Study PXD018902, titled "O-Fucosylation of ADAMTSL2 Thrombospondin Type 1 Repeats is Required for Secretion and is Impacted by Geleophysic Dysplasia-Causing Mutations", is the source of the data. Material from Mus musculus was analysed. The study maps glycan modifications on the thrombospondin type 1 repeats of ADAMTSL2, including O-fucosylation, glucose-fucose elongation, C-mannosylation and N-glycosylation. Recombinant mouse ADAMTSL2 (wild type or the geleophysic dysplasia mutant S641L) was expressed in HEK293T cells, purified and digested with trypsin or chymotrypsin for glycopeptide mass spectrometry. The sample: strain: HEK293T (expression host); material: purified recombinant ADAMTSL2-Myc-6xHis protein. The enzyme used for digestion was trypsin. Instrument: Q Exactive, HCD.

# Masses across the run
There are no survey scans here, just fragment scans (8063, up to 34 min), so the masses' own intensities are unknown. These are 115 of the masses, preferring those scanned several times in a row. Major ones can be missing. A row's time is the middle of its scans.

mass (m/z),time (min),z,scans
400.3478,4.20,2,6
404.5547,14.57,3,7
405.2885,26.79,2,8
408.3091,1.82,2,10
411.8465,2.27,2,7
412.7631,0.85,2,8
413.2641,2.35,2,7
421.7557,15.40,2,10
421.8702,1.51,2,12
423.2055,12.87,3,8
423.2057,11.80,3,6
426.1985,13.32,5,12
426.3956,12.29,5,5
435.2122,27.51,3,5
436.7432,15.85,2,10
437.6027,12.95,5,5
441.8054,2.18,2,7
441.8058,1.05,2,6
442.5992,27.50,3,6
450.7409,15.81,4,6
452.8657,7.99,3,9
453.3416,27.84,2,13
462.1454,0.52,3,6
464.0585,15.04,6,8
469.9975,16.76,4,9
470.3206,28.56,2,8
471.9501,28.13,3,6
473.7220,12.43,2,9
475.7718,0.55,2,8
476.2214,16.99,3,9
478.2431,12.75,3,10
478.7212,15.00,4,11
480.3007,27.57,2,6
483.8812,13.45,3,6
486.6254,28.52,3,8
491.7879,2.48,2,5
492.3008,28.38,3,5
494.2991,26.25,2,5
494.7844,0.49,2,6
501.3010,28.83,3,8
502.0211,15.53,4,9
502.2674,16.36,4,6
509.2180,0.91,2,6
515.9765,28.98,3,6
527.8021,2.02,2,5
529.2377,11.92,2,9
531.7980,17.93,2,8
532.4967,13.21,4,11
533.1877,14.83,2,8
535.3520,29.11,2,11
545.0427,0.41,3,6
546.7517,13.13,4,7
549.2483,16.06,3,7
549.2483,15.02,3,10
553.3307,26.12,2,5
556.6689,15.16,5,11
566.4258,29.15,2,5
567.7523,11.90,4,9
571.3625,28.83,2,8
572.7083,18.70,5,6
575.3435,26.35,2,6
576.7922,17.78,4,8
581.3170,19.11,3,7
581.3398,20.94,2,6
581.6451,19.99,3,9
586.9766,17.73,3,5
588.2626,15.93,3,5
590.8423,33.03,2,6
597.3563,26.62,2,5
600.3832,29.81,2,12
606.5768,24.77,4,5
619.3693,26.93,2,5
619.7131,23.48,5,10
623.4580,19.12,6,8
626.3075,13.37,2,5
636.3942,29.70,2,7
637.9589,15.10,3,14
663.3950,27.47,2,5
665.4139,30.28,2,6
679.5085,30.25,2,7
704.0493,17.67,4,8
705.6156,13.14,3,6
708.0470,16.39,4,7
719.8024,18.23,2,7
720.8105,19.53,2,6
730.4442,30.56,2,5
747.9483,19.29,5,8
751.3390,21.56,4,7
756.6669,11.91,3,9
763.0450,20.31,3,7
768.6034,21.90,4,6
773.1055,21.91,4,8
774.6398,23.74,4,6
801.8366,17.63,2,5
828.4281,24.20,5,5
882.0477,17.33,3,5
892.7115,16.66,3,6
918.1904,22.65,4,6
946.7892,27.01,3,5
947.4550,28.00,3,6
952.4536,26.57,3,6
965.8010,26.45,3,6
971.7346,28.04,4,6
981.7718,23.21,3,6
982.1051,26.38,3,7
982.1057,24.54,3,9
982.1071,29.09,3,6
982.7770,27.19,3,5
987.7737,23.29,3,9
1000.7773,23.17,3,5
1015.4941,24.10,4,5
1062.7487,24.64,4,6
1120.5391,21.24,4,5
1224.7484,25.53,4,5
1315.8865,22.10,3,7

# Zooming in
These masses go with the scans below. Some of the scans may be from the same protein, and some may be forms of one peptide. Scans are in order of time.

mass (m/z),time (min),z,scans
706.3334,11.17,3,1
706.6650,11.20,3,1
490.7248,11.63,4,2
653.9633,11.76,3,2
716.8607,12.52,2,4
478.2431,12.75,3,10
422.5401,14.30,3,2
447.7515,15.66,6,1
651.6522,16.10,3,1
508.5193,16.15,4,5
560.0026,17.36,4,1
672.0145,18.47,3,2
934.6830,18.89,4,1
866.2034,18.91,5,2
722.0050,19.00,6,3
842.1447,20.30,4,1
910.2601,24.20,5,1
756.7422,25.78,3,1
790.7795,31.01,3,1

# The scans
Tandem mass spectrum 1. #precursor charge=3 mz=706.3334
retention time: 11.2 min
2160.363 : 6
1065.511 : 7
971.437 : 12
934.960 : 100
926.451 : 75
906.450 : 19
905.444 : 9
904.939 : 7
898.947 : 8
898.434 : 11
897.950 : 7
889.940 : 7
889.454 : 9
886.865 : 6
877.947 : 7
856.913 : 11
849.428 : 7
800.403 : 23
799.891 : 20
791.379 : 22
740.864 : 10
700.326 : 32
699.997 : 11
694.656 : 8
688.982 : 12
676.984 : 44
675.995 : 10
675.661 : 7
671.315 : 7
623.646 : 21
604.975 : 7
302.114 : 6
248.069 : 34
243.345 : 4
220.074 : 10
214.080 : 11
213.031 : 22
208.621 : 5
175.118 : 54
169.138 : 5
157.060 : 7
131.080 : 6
Suggested sequence: SC(cam)GGGVTSQERHC(cam)LQQRR isolated at M+1
Confidence in the match: very likely, 90%
Peak annotations: y1 = 175.118; a2 = 220.074; b2 = 248.069; y16 3+ = 623.646; y17 3+ = 676.984; prec-H2O 3+ = 699.997; prec-NH3 3+ = 700.326; y11-NH3 2+ = 740.864; y12-NH3 2+ = 791.379; y12 2+ = 799.891; y13 2+ = 849.428; y14 2+ = 877.947; y15 2+ = 906.450; y16-NH3 2+ = 926.451; y16 2+ = 934.960; b17 2+ = 971.437

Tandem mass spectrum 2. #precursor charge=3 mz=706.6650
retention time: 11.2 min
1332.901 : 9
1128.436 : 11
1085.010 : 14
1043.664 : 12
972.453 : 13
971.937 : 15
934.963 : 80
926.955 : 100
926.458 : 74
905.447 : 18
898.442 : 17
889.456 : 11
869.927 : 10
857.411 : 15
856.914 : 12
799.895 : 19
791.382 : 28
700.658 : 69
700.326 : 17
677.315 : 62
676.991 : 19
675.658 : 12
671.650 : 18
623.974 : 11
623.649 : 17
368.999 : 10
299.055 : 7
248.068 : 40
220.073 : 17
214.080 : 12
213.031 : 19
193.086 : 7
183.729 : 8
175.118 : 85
Suggested sequence: SC(cam)GGGVTSQERHC(cam)LQQRR isolated at M+2
Confidence in the match: toss-up, 60%
Not ruled out: something else - toss-up, 40%
Peak annotations: y1 = 175.118; a2 = 220.073; b2 = 248.068; y16 3+ = 623.649; y17 3+ = 676.991; prec-NH3 3+ = 700.326; prec-NH3 3+ 13C = 700.658; y12-NH3 2+ = 791.382; y12 2+ = 799.895; y16-NH3 2+ = 926.458; y16-NH3 2+ 13C = 926.955; y16 2+ = 934.963

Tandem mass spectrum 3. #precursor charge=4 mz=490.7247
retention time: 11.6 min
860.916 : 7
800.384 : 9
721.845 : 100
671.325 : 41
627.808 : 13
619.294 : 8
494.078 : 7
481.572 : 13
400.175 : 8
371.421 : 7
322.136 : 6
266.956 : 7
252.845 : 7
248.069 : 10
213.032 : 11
Suggested sequence: SC(cam)GGGVTSQERHC(cam)LQQR
Confidence in the match: very likely, 90%
Peak annotations: b2 = 248.069; y11 3+ = 481.572; y9-NH3 2+ = 619.294; y9 2+ = 627.808; y10 2+ = 671.325; y11 2+ = 721.845

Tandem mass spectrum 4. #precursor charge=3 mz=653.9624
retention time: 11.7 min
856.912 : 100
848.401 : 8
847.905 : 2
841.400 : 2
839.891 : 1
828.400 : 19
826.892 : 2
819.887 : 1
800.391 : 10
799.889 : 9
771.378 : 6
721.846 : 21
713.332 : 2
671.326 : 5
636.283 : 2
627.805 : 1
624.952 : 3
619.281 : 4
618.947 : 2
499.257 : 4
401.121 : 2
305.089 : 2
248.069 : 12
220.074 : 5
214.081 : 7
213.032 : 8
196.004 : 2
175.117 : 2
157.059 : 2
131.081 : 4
Same neutral mass as scan 3, at another charge and at about the same time. The peaks in common include scan 3's b2, y9 2+, y10 2+ and y11 2+.
Suggested sequence: SC(cam)GGGVTSQERHC(cam)LQQR
Confidence in the match: near certain, 99%
Peak annotations: y1 = 175.117; a2 = 220.074; b2 = 248.069; b3 = 305.089; b5-H2O = 401.121; y7 2+ = 499.257; y16 3+ = 624.952; y9 2+ = 627.805; y10 2+ = 671.326; y11-NH3 2+ = 713.332; y11 2+ = 721.846; y12 2+ = 771.378; y13 2+ = 799.889; y13 2+ 13C = 800.391; y14-NH3 2+ = 819.887; y14 2+ = 828.400; y6 = 841.400; y15-H2O 2+ = 847.905; y15-NH3 2+ = 848.401; y15 2+ = 856.912

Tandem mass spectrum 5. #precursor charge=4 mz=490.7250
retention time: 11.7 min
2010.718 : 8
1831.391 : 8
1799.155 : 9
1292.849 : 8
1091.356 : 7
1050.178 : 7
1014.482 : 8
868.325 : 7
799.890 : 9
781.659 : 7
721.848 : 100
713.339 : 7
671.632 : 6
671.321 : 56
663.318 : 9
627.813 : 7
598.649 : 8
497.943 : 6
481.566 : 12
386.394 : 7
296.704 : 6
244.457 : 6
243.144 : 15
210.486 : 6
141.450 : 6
Same precursor as scan 3 and at about the same time. The peaks in common include that scan's y9 2+, y10 2+, y11 2+ and y11 3+.
Suggested sequence: SC(cam)GGGVTSQERHC(cam)LQQR
Confidence in the match: very likely, 90%
Peak annotations: y11 3+ = 481.566; y9 2+ = 627.813; y10 2+ = 671.321; y11-NH3 2+ = 713.339; y11 2+ = 721.848; y13 2+ = 799.890

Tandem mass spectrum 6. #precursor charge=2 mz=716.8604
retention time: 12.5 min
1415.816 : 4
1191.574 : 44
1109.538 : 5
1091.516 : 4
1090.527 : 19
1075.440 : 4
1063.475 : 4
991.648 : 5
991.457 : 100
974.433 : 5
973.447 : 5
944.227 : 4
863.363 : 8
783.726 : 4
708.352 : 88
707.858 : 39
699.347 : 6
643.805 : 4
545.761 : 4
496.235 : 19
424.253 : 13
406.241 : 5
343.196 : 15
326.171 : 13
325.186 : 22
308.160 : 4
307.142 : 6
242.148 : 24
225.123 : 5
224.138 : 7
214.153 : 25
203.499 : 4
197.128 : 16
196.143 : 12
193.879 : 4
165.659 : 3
Suggested sequence: QLTVPARDGTSC(cam)K
Confidence in the match: very likely, 90%
Peak annotations: VP internal = 197.128; a2 = 214.153; b2-H2O = 224.138; b2-NH3 = 225.123; b2 = 242.148; y2 = 307.142; b3-H2O = 325.186; b3-NH3 = 326.171; b3 = 343.196; b4-H2O = 424.253; y9 2+ = 496.235; y10 2+ = 545.761; b12 2+ = 643.805; prec-H2O 2+ = 707.858; prec-NH3 2+ = 708.352; y9-H2O = 973.447; y9-NH3 = 974.433; y9 = 991.457; y10 = 1090.527; y11 = 1191.574

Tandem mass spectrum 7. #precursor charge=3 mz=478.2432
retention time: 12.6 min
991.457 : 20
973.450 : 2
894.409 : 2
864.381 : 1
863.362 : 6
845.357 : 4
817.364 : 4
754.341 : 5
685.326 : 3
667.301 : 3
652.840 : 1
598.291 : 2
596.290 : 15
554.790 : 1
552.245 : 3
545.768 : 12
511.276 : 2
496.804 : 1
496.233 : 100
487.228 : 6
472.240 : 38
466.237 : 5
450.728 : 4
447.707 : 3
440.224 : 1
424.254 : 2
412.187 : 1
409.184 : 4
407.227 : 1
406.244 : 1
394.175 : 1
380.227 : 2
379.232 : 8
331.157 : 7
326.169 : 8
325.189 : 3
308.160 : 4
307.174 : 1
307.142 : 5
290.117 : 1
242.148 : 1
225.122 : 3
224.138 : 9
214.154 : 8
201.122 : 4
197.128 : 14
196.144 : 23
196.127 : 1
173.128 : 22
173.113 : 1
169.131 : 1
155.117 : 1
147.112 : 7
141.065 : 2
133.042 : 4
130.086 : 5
The same neutral mass as scan 6, in a different charge state and at about the same time. Shared peaks include scan 6's b2, y2, y9, y9 2+ and y10 2+.
Suggested sequence: QLTVPARDGTSC(cam)K
Confidence in the match: near certain, 99%
Peak annotations: y1-NH3 = 130.086; imm C(cam) = 133.042; y1 = 147.112; VP-CO internal = 169.131; TV-CO internal = 173.128; VP internal = 197.128; TV internal = 201.122; a2 = 214.154; b2-H2O = 224.138; b2-NH3 = 225.122; b2 = 242.148; y2-NH3 = 290.117; y2 = 307.142; b3-H2O = 325.189; b3-NH3 = 326.169; y3 = 394.175; y7 2+ = 412.187; b4-H2O = 424.254; PARD internal = 440.224; y8 2+ = 447.707; prec-H2O 3+ = 472.240; y9-H2O 2+ = 487.228; y9 2+ = 496.233; b10-H2O 2+ = 511.276; y10 2+ = 545.768; y5 = 552.245; b11-H2O 2+ = 554.790; y11 2+ = 596.290; PARDGT internal = 598.291; y12 2+ = 652.840; y8 = 894.409; y9-H2O = 973.450; y9 = 991.457

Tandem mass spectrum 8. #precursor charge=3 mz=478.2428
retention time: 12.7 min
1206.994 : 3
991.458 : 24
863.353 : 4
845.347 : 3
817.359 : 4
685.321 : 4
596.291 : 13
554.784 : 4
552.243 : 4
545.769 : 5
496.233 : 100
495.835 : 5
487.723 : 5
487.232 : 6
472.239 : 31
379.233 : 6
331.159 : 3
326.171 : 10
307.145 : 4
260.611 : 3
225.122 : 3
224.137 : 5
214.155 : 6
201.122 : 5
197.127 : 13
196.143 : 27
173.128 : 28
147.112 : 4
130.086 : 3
The same neutral mass as scan 6, at another charge and at about the same time. Shared peaks include scan 6's y2, y9, y9 2+ and y10 2+.
Suggested sequence: QLTVPARDGTSC(cam)K
Confidence in the match: near certain, 99%
Peak annotations: y1-NH3 = 130.086; y1 = 147.112; TV-CO internal = 173.128; VP internal = 197.127; TV internal = 201.122; a2 = 214.155; b2-H2O = 224.137; b2-NH3 = 225.122; y2 = 307.145; b3-NH3 = 326.171; prec-H2O 3+ = 472.239; y9-H2O 2+ = 487.232; y9-NH3 2+ = 487.723; y9 2+ = 496.233; y10 2+ = 545.769; y5 = 552.243; b11-H2O 2+ = 554.784; y11 2+ = 596.291; y9 = 991.458

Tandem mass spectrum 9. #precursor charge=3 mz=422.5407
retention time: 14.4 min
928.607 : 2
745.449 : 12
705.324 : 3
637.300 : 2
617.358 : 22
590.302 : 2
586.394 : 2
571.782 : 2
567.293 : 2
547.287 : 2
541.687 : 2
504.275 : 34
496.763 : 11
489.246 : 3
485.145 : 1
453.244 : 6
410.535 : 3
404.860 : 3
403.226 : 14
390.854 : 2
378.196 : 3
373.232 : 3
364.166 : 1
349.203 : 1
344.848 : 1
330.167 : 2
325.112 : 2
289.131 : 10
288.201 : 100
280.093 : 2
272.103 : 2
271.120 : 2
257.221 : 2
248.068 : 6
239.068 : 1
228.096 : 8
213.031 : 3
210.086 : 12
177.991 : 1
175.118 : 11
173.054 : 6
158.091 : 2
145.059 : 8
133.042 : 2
Suggested sequence: DGTSC(cam)KLTDLR
Confidence in the match: near certain, 99%
Peak annotations: imm C(cam) = 133.042; a2 = 145.059; y1-NH3 = 158.091; b2 = 173.054; y1 = 175.118; SC(cam) internal = 248.068; y2 = 288.201; C(cam)K internal = 289.131; LTD internal = 330.167; y6 2+ = 373.232; y3 = 403.226; y7 2+ = 453.244; SC(cam)KL internal = 489.246; y8 2+ = 496.763; y4 = 504.275; y9 2+ = 547.287; y5 = 617.358; y6 = 745.449

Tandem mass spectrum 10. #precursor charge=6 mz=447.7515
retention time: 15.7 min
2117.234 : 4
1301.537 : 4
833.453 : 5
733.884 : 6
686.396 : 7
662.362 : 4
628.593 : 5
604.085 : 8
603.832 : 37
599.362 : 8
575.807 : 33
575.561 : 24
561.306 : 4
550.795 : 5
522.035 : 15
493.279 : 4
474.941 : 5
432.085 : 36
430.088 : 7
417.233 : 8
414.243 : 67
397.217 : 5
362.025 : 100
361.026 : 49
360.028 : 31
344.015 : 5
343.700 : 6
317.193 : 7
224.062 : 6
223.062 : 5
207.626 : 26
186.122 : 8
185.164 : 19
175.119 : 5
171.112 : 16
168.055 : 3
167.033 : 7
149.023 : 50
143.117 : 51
Suggested sequence: AVVIVDDRGRPSGKGIVEFSGKPAAR
Confidence in the match: very likely, 90%
Peak annotations: a2 = 143.117; b2 = 171.112; y1 = 175.119; y4 2+ = 207.626; y3 = 317.193; y7 2+ = 343.700; y4-NH3 = 397.217; y4 = 414.243; y8 2+ = 417.233; y6 = 599.362; y7 = 686.396; y8 = 833.453

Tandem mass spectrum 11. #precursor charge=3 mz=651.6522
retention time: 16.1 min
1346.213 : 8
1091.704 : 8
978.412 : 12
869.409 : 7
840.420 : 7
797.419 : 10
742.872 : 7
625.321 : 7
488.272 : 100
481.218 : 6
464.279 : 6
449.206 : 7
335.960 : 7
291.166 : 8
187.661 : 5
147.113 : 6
Suggested sequence: DGTSC(cam)KLTDLRGVC(cam)VSGK
Confidence in the match: toss-up, 60%
Not ruled out: something else - toss-up, 40%
Peak annotations: y1 = 147.113; y3 = 291.166; y9 2+ = 488.272; y15 2+ = 840.420; b9 = 978.412

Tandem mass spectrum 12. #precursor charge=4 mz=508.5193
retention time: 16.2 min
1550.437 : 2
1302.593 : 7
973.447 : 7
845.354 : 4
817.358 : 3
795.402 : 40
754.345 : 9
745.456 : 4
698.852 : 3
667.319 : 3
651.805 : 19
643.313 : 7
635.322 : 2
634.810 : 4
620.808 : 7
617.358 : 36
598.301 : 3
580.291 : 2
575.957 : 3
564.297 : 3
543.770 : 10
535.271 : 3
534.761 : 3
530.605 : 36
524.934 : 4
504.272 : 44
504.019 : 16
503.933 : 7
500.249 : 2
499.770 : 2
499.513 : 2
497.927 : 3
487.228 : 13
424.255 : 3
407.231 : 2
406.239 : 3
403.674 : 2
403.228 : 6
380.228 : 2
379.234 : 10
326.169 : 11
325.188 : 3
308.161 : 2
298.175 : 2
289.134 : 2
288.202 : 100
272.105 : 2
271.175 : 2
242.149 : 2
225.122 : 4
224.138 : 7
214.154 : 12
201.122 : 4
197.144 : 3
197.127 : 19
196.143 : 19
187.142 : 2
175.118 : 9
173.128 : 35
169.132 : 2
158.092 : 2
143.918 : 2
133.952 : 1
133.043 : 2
Compared with scan 7, the neutral mass is about 598.34 Da heavier. Shared peaks include that scan's b2. Moved by the same mass, divided by the ion's charge: scan 7's y1 to 745.456 (y6 here), y9 2+ to 795.402 (y14 2+ here).
Suggested sequence: QLTVPARDGTSC(cam)KLTDLR
Confidence in the match: very likely, 90%
Peak annotations: imm C(cam) = 133.043; y1-NH3 = 158.092; VP-CO internal = 169.132; TV-CO internal = 173.128; y1 = 175.118; VP internal = 197.127; TV internal = 201.122; a2 = 214.154; b2-H2O = 224.138; b2-NH3 = 225.122; b2 = 242.149; y2-NH3 = 271.175; y2 = 288.202; C(cam)K internal = 289.134; TVP internal = 298.175; b3-H2O = 325.188; b3-NH3 = 326.169; y3 = 403.228; b4-H2O = 424.255; prec-H2O 4+ = 504.019; y4 = 504.272; y14 3+ = 530.605; y5 = 617.358; b13-H2O 2+ = 698.852; y6 = 745.456; y14 2+ = 795.402

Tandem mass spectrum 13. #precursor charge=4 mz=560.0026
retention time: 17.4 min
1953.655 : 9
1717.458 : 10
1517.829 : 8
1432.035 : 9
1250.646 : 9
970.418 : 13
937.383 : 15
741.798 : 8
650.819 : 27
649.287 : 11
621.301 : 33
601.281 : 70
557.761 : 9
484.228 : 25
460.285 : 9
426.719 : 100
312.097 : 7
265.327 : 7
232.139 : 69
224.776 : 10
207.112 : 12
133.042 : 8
Suggested sequence: SFREEQC(cam)VSFN(deam)SRVYDGR
Confidence in the match: very likely, 90%
Peak annotations: imm C(cam) = 133.042; a2 = 207.112; y2 = 232.139; y7 2+ = 426.719; y8 2+ = 484.228; y9 2+ = 557.761; y10 2+ = 601.281; a5 = 621.301; b5 = 649.287; y11 2+ = 650.819; b7 = 937.383

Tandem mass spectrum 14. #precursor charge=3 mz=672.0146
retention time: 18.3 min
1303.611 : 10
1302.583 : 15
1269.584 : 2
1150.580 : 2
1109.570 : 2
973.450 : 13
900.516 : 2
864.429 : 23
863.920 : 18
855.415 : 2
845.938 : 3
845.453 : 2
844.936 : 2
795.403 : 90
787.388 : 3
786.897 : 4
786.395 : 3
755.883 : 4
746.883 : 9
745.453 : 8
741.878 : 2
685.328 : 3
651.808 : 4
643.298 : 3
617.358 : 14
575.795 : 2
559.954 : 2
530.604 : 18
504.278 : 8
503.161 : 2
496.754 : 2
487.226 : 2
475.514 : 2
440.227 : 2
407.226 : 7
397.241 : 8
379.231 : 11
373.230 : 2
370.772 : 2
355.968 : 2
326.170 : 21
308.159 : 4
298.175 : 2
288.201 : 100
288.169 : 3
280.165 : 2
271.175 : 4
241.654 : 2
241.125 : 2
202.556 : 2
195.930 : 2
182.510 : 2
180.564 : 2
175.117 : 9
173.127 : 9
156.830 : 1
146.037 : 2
Relative to scan 12, the neutral mass is about 17.03 Da lighter. Recurring here: scan 12's y1, y2, y4, y5, y6 and y14 2+.
Suggested sequence: (pyro)-QLTVPARDGTSC(cam)KLTDLR
Confidence in the match: near certain, 99%
Peak annotations: y1 = 175.117; y2-NH3 = 271.175; y2 = 288.201; a3 = 298.175; b3-H2O = 308.159; b3 = 326.170; y6 2+ = 373.230; b4-H2O = 407.226; y4 = 504.278; y10 2+ = 575.795; y5 = 617.358; y6 = 745.453; y13 2+ = 746.883; b14 2+ = 755.883; y14-H2O 2+ = 786.395; y14-NH3 2+ = 786.897; y14 2+ = 795.403; y15 2+ = 844.936; b16-NH3 2+ = 855.415; b16 2+ = 863.920; b16 2+ 13C = 864.429; y10 = 1150.580; b12 = 1269.584

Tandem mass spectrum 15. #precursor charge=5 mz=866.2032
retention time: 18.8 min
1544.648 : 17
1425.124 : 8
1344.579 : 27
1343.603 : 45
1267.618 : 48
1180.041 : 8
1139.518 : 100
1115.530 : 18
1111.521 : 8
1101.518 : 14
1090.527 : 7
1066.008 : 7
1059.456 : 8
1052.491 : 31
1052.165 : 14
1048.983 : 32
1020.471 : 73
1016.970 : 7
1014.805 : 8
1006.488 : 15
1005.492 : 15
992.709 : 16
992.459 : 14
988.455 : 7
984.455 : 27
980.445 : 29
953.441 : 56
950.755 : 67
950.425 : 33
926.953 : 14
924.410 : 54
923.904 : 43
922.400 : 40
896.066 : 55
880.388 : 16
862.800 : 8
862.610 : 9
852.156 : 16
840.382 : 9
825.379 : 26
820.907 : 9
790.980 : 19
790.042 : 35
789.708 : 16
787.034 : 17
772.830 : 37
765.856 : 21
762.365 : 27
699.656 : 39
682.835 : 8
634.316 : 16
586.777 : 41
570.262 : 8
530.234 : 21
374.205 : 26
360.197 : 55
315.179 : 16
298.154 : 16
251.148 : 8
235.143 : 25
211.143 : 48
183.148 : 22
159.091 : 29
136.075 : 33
Suggested sequence: VYDGRAYQWKPLYPDDYVHISSKPC(cam)DLHC(cam)STVDGQR isolated at M+1
Confidence in the match: near certain, 99%
Peak annotations: imm Y = 136.075; imm W = 159.091; PL-CO internal = 183.148; PL internal = 211.143; a2 = 235.143; HI internal = 251.148; WK internal = 315.179; y3 = 360.197; PLY internal = 374.205; y9 2+ = 530.234; b9 2+ = 570.262; y10 2+ = 586.777; b10 2+ = 634.316; b11 2+ = 682.835; y18 3+ = 699.656; y7 = 762.365; y13 2+ = 772.830; y20 3+ = 787.034; b19 3+ = 789.708; b19 3+ 13C = 790.042; b13 2+ = 820.907; b7 = 825.379; prec-NH3 5+ = 862.610; y15 2+ = 880.388; y23 3+ = 896.066; y8 = 922.400; y16 2+ = 923.904; y16 2+ 13C = 924.410; b15 2+ = 926.953; y24 3+ = 950.425; y24 3+ 13C = 950.755; b8 = 953.441; y17 2+ = 980.445; b16 2+ = 984.455; y26 3+ = 1020.471; y18 2+ = 1048.983; b26 3+ = 1052.165; b26 3+ 13C = 1052.491; y9 = 1059.456; b17 2+ = 1066.008; a9 = 1111.521; b18 2+ = 1115.530; b9 = 1139.518; y20 2+ = 1180.041; b10 = 1267.618; y23 2+ = 1343.603; y24 2+ = 1425.124; y13 = 1544.648

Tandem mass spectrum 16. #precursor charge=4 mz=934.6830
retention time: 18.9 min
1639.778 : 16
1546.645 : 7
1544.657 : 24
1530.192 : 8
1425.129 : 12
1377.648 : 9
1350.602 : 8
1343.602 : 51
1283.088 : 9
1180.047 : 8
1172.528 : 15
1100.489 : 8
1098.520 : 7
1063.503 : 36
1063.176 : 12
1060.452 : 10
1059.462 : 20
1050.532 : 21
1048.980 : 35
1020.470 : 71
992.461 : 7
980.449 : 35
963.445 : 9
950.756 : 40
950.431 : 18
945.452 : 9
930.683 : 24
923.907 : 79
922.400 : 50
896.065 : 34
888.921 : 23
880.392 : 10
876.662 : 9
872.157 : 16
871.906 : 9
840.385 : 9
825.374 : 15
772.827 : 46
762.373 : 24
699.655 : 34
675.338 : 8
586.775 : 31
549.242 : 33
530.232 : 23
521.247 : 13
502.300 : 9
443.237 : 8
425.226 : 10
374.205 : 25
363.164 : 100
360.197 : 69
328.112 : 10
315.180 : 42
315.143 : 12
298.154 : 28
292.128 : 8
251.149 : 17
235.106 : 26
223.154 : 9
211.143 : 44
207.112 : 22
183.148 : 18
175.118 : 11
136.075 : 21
Suggested sequence: AYQWKPLYPDDYVHISSKPC(cam)DLHC(cam)STVDGQR
Confidence in the match: near certain, 99%
Peak annotations: imm Y = 136.075; y1 = 175.118; PL-CO internal = 183.148; a2 = 207.112; PL internal = 211.143; HI-CO internal = 223.154; b2 = 235.106; HI internal = 251.149; YQ internal = 292.128; QW internal = 315.143; WK internal = 315.180; PDD internal = 328.112; y3 = 360.197; b3 = 363.164; PLY internal = 374.205; QWK internal = 443.237; KPLY internal = 502.300; a4 = 521.247; y9 2+ = 530.232; b4 = 549.242; y10 2+ = 586.775; y6 = 675.338; y18 3+ = 699.655; y7 = 762.373; y13 2+ = 772.827; y21 3+ = 825.374; y15 2+ = 880.392; b14 2+ = 888.921; y23 3+ = 896.065; y8 = 922.400; y16 2+ = 923.907; b15 2+ = 945.452; y24 3+ = 950.431; y17 2+ = 980.449; y26 3+ = 1020.470; y18 2+ = 1048.980; b8 = 1050.532; y9 = 1059.462; y27 3+ = 1063.176; y27 3+ 13C = 1063.503; y19 2+ = 1098.520; y10 = 1172.528; y20 2+ = 1180.047; y23 2+ = 1343.602; b11 = 1377.648; y24 2+ = 1425.129; y26 2+ = 1530.192; y13 = 1544.657; b13 = 1639.778

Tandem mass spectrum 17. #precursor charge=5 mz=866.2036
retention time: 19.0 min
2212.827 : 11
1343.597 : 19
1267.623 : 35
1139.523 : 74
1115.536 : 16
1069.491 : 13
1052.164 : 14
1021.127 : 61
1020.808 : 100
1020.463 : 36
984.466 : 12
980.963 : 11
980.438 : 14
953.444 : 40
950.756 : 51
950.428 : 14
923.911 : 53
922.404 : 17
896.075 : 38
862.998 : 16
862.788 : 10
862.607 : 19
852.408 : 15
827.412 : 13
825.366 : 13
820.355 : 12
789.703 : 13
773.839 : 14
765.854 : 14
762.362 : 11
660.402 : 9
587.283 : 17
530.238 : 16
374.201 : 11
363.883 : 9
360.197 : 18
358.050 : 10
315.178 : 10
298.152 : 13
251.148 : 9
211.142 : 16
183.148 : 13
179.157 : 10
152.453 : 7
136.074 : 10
Suggested sequence: VYDGRAYQWKPLYPDDYVHISSKPC(cam)DLHC(cam)STVDGQR isolated at M+1
Confidence in the match: very likely, 90%
Peak annotations: imm Y = 136.074; PL-CO internal = 183.148; PL internal = 211.142; HI internal = 251.148; WK internal = 315.178; y3 = 360.197; y9 2+ = 530.238; y7 = 762.362; b19 3+ = 789.703; y21 3+ = 825.366; b20 3+ = 827.412; prec-NH3 5+ = 862.607; y23 3+ = 896.075; y8 = 922.404; y16 2+ = 923.911; y24 3+ = 950.428; y24 3+ 13C = 950.756; b8 = 953.444; y17 2+ = 980.438; b16 2+ = 984.466; y26 3+ = 1020.463; b26 3+ = 1052.164; b18 2+ = 1115.536; b9 = 1139.523; b10 = 1267.623; y23 2+ = 1343.597

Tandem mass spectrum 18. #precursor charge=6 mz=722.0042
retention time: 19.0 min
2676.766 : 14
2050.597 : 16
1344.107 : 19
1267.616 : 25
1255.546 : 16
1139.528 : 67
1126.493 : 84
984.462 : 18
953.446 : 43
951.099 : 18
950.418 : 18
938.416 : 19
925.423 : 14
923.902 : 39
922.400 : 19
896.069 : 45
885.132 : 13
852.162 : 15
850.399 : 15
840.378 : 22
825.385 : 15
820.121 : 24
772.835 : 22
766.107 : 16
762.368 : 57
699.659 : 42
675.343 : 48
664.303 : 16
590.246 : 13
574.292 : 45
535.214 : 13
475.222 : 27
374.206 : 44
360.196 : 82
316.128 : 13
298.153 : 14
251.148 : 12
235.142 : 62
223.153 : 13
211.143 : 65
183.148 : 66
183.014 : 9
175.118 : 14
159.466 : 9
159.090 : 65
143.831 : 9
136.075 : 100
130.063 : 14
Suggested sequence: VYDGRAYQWKPLYPDDYVHISSKPC(cam)DLHC(cam)STVDGQR isolated at M+1
Confidence in the match: very likely, 90%
Peak annotations: imm Y = 136.075; imm W = 159.090; y1 = 175.118; PL-CO internal = 183.148; PL internal = 211.143; HI-CO internal = 223.153; a2 = 235.142; HI internal = 251.148; y3 = 360.196; PLY internal = 374.206; y4 = 475.222; y5 = 574.292; PDDYV internal = 590.246; y6 = 675.343; y18 3+ = 699.659; y7 = 762.368; y13 2+ = 772.835; b7 = 825.385; y23 3+ = 896.069; y8 = 922.400; y16 2+ = 923.902; y24 3+ = 950.418; b8 = 953.446; b16 2+ = 984.462; b9 = 1139.528; b10 = 1267.616

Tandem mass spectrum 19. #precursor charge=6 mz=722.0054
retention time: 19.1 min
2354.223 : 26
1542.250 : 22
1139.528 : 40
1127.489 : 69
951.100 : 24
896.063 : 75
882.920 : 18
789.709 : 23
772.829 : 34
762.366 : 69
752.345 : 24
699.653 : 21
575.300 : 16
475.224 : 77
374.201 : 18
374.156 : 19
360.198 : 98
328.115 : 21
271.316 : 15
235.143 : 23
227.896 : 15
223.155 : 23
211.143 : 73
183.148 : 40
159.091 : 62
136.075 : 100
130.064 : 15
Suggested sequence: VYDGRAYQWKPLYPDDYVHISSKPC(cam)DLHC(cam)STVDGQR isolated at M+1
Confidence in the match: toss-up, 60%
Not ruled out: something else - toss-up, 40%
Peak annotations: imm Y = 136.075; imm W = 159.091; PL-CO internal = 183.148; PL internal = 211.143; a2 = 235.143; PDD internal = 328.115; y3 = 360.198; y4 = 475.224; y18 3+ = 699.653; y7 = 762.366; y13 2+ = 772.829; b19 3+ = 789.709; y23 3+ = 896.063; b9 = 1139.528

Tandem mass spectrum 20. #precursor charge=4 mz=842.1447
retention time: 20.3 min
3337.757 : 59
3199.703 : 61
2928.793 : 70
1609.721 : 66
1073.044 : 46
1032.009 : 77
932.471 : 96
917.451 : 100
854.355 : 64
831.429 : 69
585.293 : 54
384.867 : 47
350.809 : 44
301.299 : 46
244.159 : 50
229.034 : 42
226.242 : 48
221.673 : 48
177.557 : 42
Suggested sequence: QFQGHTDGASC(cam)IDISNDGTKLWTGGLDNTVR isolated at M+2
Confidence in the match: toss-up, 60%
Not ruled out: something else - toss-up, 40%
Peak annotations: y8 = 831.429; b8-NH3 = 854.355; y17 2+ = 917.451; y9 = 932.471; y30-NH3 2+ = 1609.721

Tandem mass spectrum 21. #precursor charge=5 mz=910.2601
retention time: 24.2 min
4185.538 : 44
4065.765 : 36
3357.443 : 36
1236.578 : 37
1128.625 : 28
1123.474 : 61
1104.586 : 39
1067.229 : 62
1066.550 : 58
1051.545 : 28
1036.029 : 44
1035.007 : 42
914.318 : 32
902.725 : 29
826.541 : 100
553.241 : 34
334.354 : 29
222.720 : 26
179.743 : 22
Suggested sequence: ALDRC(cam)SEGSFLLTTFPRPVTVEPMDQLDDEEGLPEKLVIK isolated at M+2
Confidence in the match: toss-up, 60%
Not ruled out: something else - toss-up, 40%
Peak annotations: b10-H2O 2+ = 553.241; y7 = 826.541; y18 2+ = 1035.007; b10 = 1123.474; b11 = 1236.578

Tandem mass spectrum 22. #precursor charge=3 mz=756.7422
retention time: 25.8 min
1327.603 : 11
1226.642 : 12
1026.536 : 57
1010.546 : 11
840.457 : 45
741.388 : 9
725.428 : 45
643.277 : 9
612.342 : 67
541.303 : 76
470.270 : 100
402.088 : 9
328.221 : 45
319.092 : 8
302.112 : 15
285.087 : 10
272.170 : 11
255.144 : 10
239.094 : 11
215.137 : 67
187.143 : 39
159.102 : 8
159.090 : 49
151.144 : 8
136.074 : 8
Suggested sequence: TLIVGGEASTLSIWDLAAPTPR
Confidence in the match: very likely, 90%
Peak annotations: imm W = 159.090; a2 = 187.143; b2 = 215.137; y2-NH3 = 255.144; y2 = 272.170; WD internal = 302.112; b3 = 328.221; y4 = 470.270; y5 = 541.303; y6 = 612.342; y7 = 725.428; y8 = 840.457; y9 = 1026.536; y11 = 1226.642

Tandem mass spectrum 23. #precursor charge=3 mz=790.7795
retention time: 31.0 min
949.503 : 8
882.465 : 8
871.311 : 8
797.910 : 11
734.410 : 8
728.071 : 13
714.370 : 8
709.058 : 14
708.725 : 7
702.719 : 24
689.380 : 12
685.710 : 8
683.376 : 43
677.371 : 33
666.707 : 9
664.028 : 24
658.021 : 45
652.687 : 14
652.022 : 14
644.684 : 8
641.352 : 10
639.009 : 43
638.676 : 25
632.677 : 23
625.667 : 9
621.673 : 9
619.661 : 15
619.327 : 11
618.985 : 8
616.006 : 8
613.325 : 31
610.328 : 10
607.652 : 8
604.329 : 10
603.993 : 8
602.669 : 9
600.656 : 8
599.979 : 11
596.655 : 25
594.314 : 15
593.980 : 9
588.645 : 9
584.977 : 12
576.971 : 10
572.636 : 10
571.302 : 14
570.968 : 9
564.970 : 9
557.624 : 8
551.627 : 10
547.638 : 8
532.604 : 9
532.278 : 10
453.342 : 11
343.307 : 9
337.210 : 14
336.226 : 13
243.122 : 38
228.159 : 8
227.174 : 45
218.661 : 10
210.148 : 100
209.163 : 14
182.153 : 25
Suggested sequence: unidentified

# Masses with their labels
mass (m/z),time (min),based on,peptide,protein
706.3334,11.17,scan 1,SC(cam)GGGVTSQERHC(cam)LQQRR isolated at M+1,Adamtsl2
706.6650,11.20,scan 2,SC(cam)GGGVTSQERHC(cam)LQQRR isolated at M+2 (uncertain),"Adamtsl2, if the peptide is right"
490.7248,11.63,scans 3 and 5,SC(cam)GGGVTSQERHC(cam)LQQR,Adamtsl2
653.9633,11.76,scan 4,SC(cam)GGGVTSQERHC(cam)LQQR,Adamtsl2
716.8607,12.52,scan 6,QLTVPARDGTSC(cam)K,Adamtsl2
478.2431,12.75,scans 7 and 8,QLTVPARDGTSC(cam)K,Adamtsl2
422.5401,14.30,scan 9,DGTSC(cam)KLTDLR,Adamtsl2
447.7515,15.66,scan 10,AVVIVDDRGRPSGKGIVEFSGKPAAR,Nono
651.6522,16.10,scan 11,DGTSC(cam)KLTDLRGVC(cam)VSGK (uncertain),"Adamtsl2, if the peptide is right"
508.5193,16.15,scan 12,QLTVPARDGTSC(cam)KLTDLR,Adamtsl2
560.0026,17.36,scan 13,SFREEQC(cam)VSFN(deam)SRVYDGR,Adamtsl2
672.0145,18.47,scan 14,(pyro)-QLTVPARDGTSC(cam)KLTDLR,Adamtsl2
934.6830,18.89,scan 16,AYQWKPLYPDDYVHISSKPC(cam)DLHC(cam)STVDGQR,Adamtsl2
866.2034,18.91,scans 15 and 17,VYDGRAYQWKPLYPDDYVHISSKPC(cam)DLHC(cam)STVDGQR isolated at M+1,Adamtsl2
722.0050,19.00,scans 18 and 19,VYDGRAYQWKPLYPDDYVHISSKPC(cam)DLHC(cam)STVDGQR isolated at M+1,Adamtsl2
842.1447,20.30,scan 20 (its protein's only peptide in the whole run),QFQGHTDGASC(cam)IDISNDGTKLWTGGLDNTVR isolated at M+2 (uncertain),"Tle1 (or a close relative), if the peptide is right (rests on one peptide)"
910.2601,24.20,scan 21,ALDRC(cam)SEGSFLLTTFPRPVTVEPMDQLDDEEGLPEKLVIK isolated at M+2 (uncertain),"Nono, if the peptide is right"
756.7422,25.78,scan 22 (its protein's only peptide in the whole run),TLIVGGEASTLSIWDLAAPTPR,Tle1 (or a close relative) (rests on one peptide)
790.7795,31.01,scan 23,unknown,-

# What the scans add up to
- Scans 1, 3, 4, 5, 6, 7, 8, 9, 12, 13, 14, 15, 16, 17 and 18: 8 peptides of ADAMTS-like protein 2 (Adamtsl2, Q7TSK7). These scans cover residues 62-79 and 111-177 of its 957 residues. Scans 2, 11 and 19 may belong here too.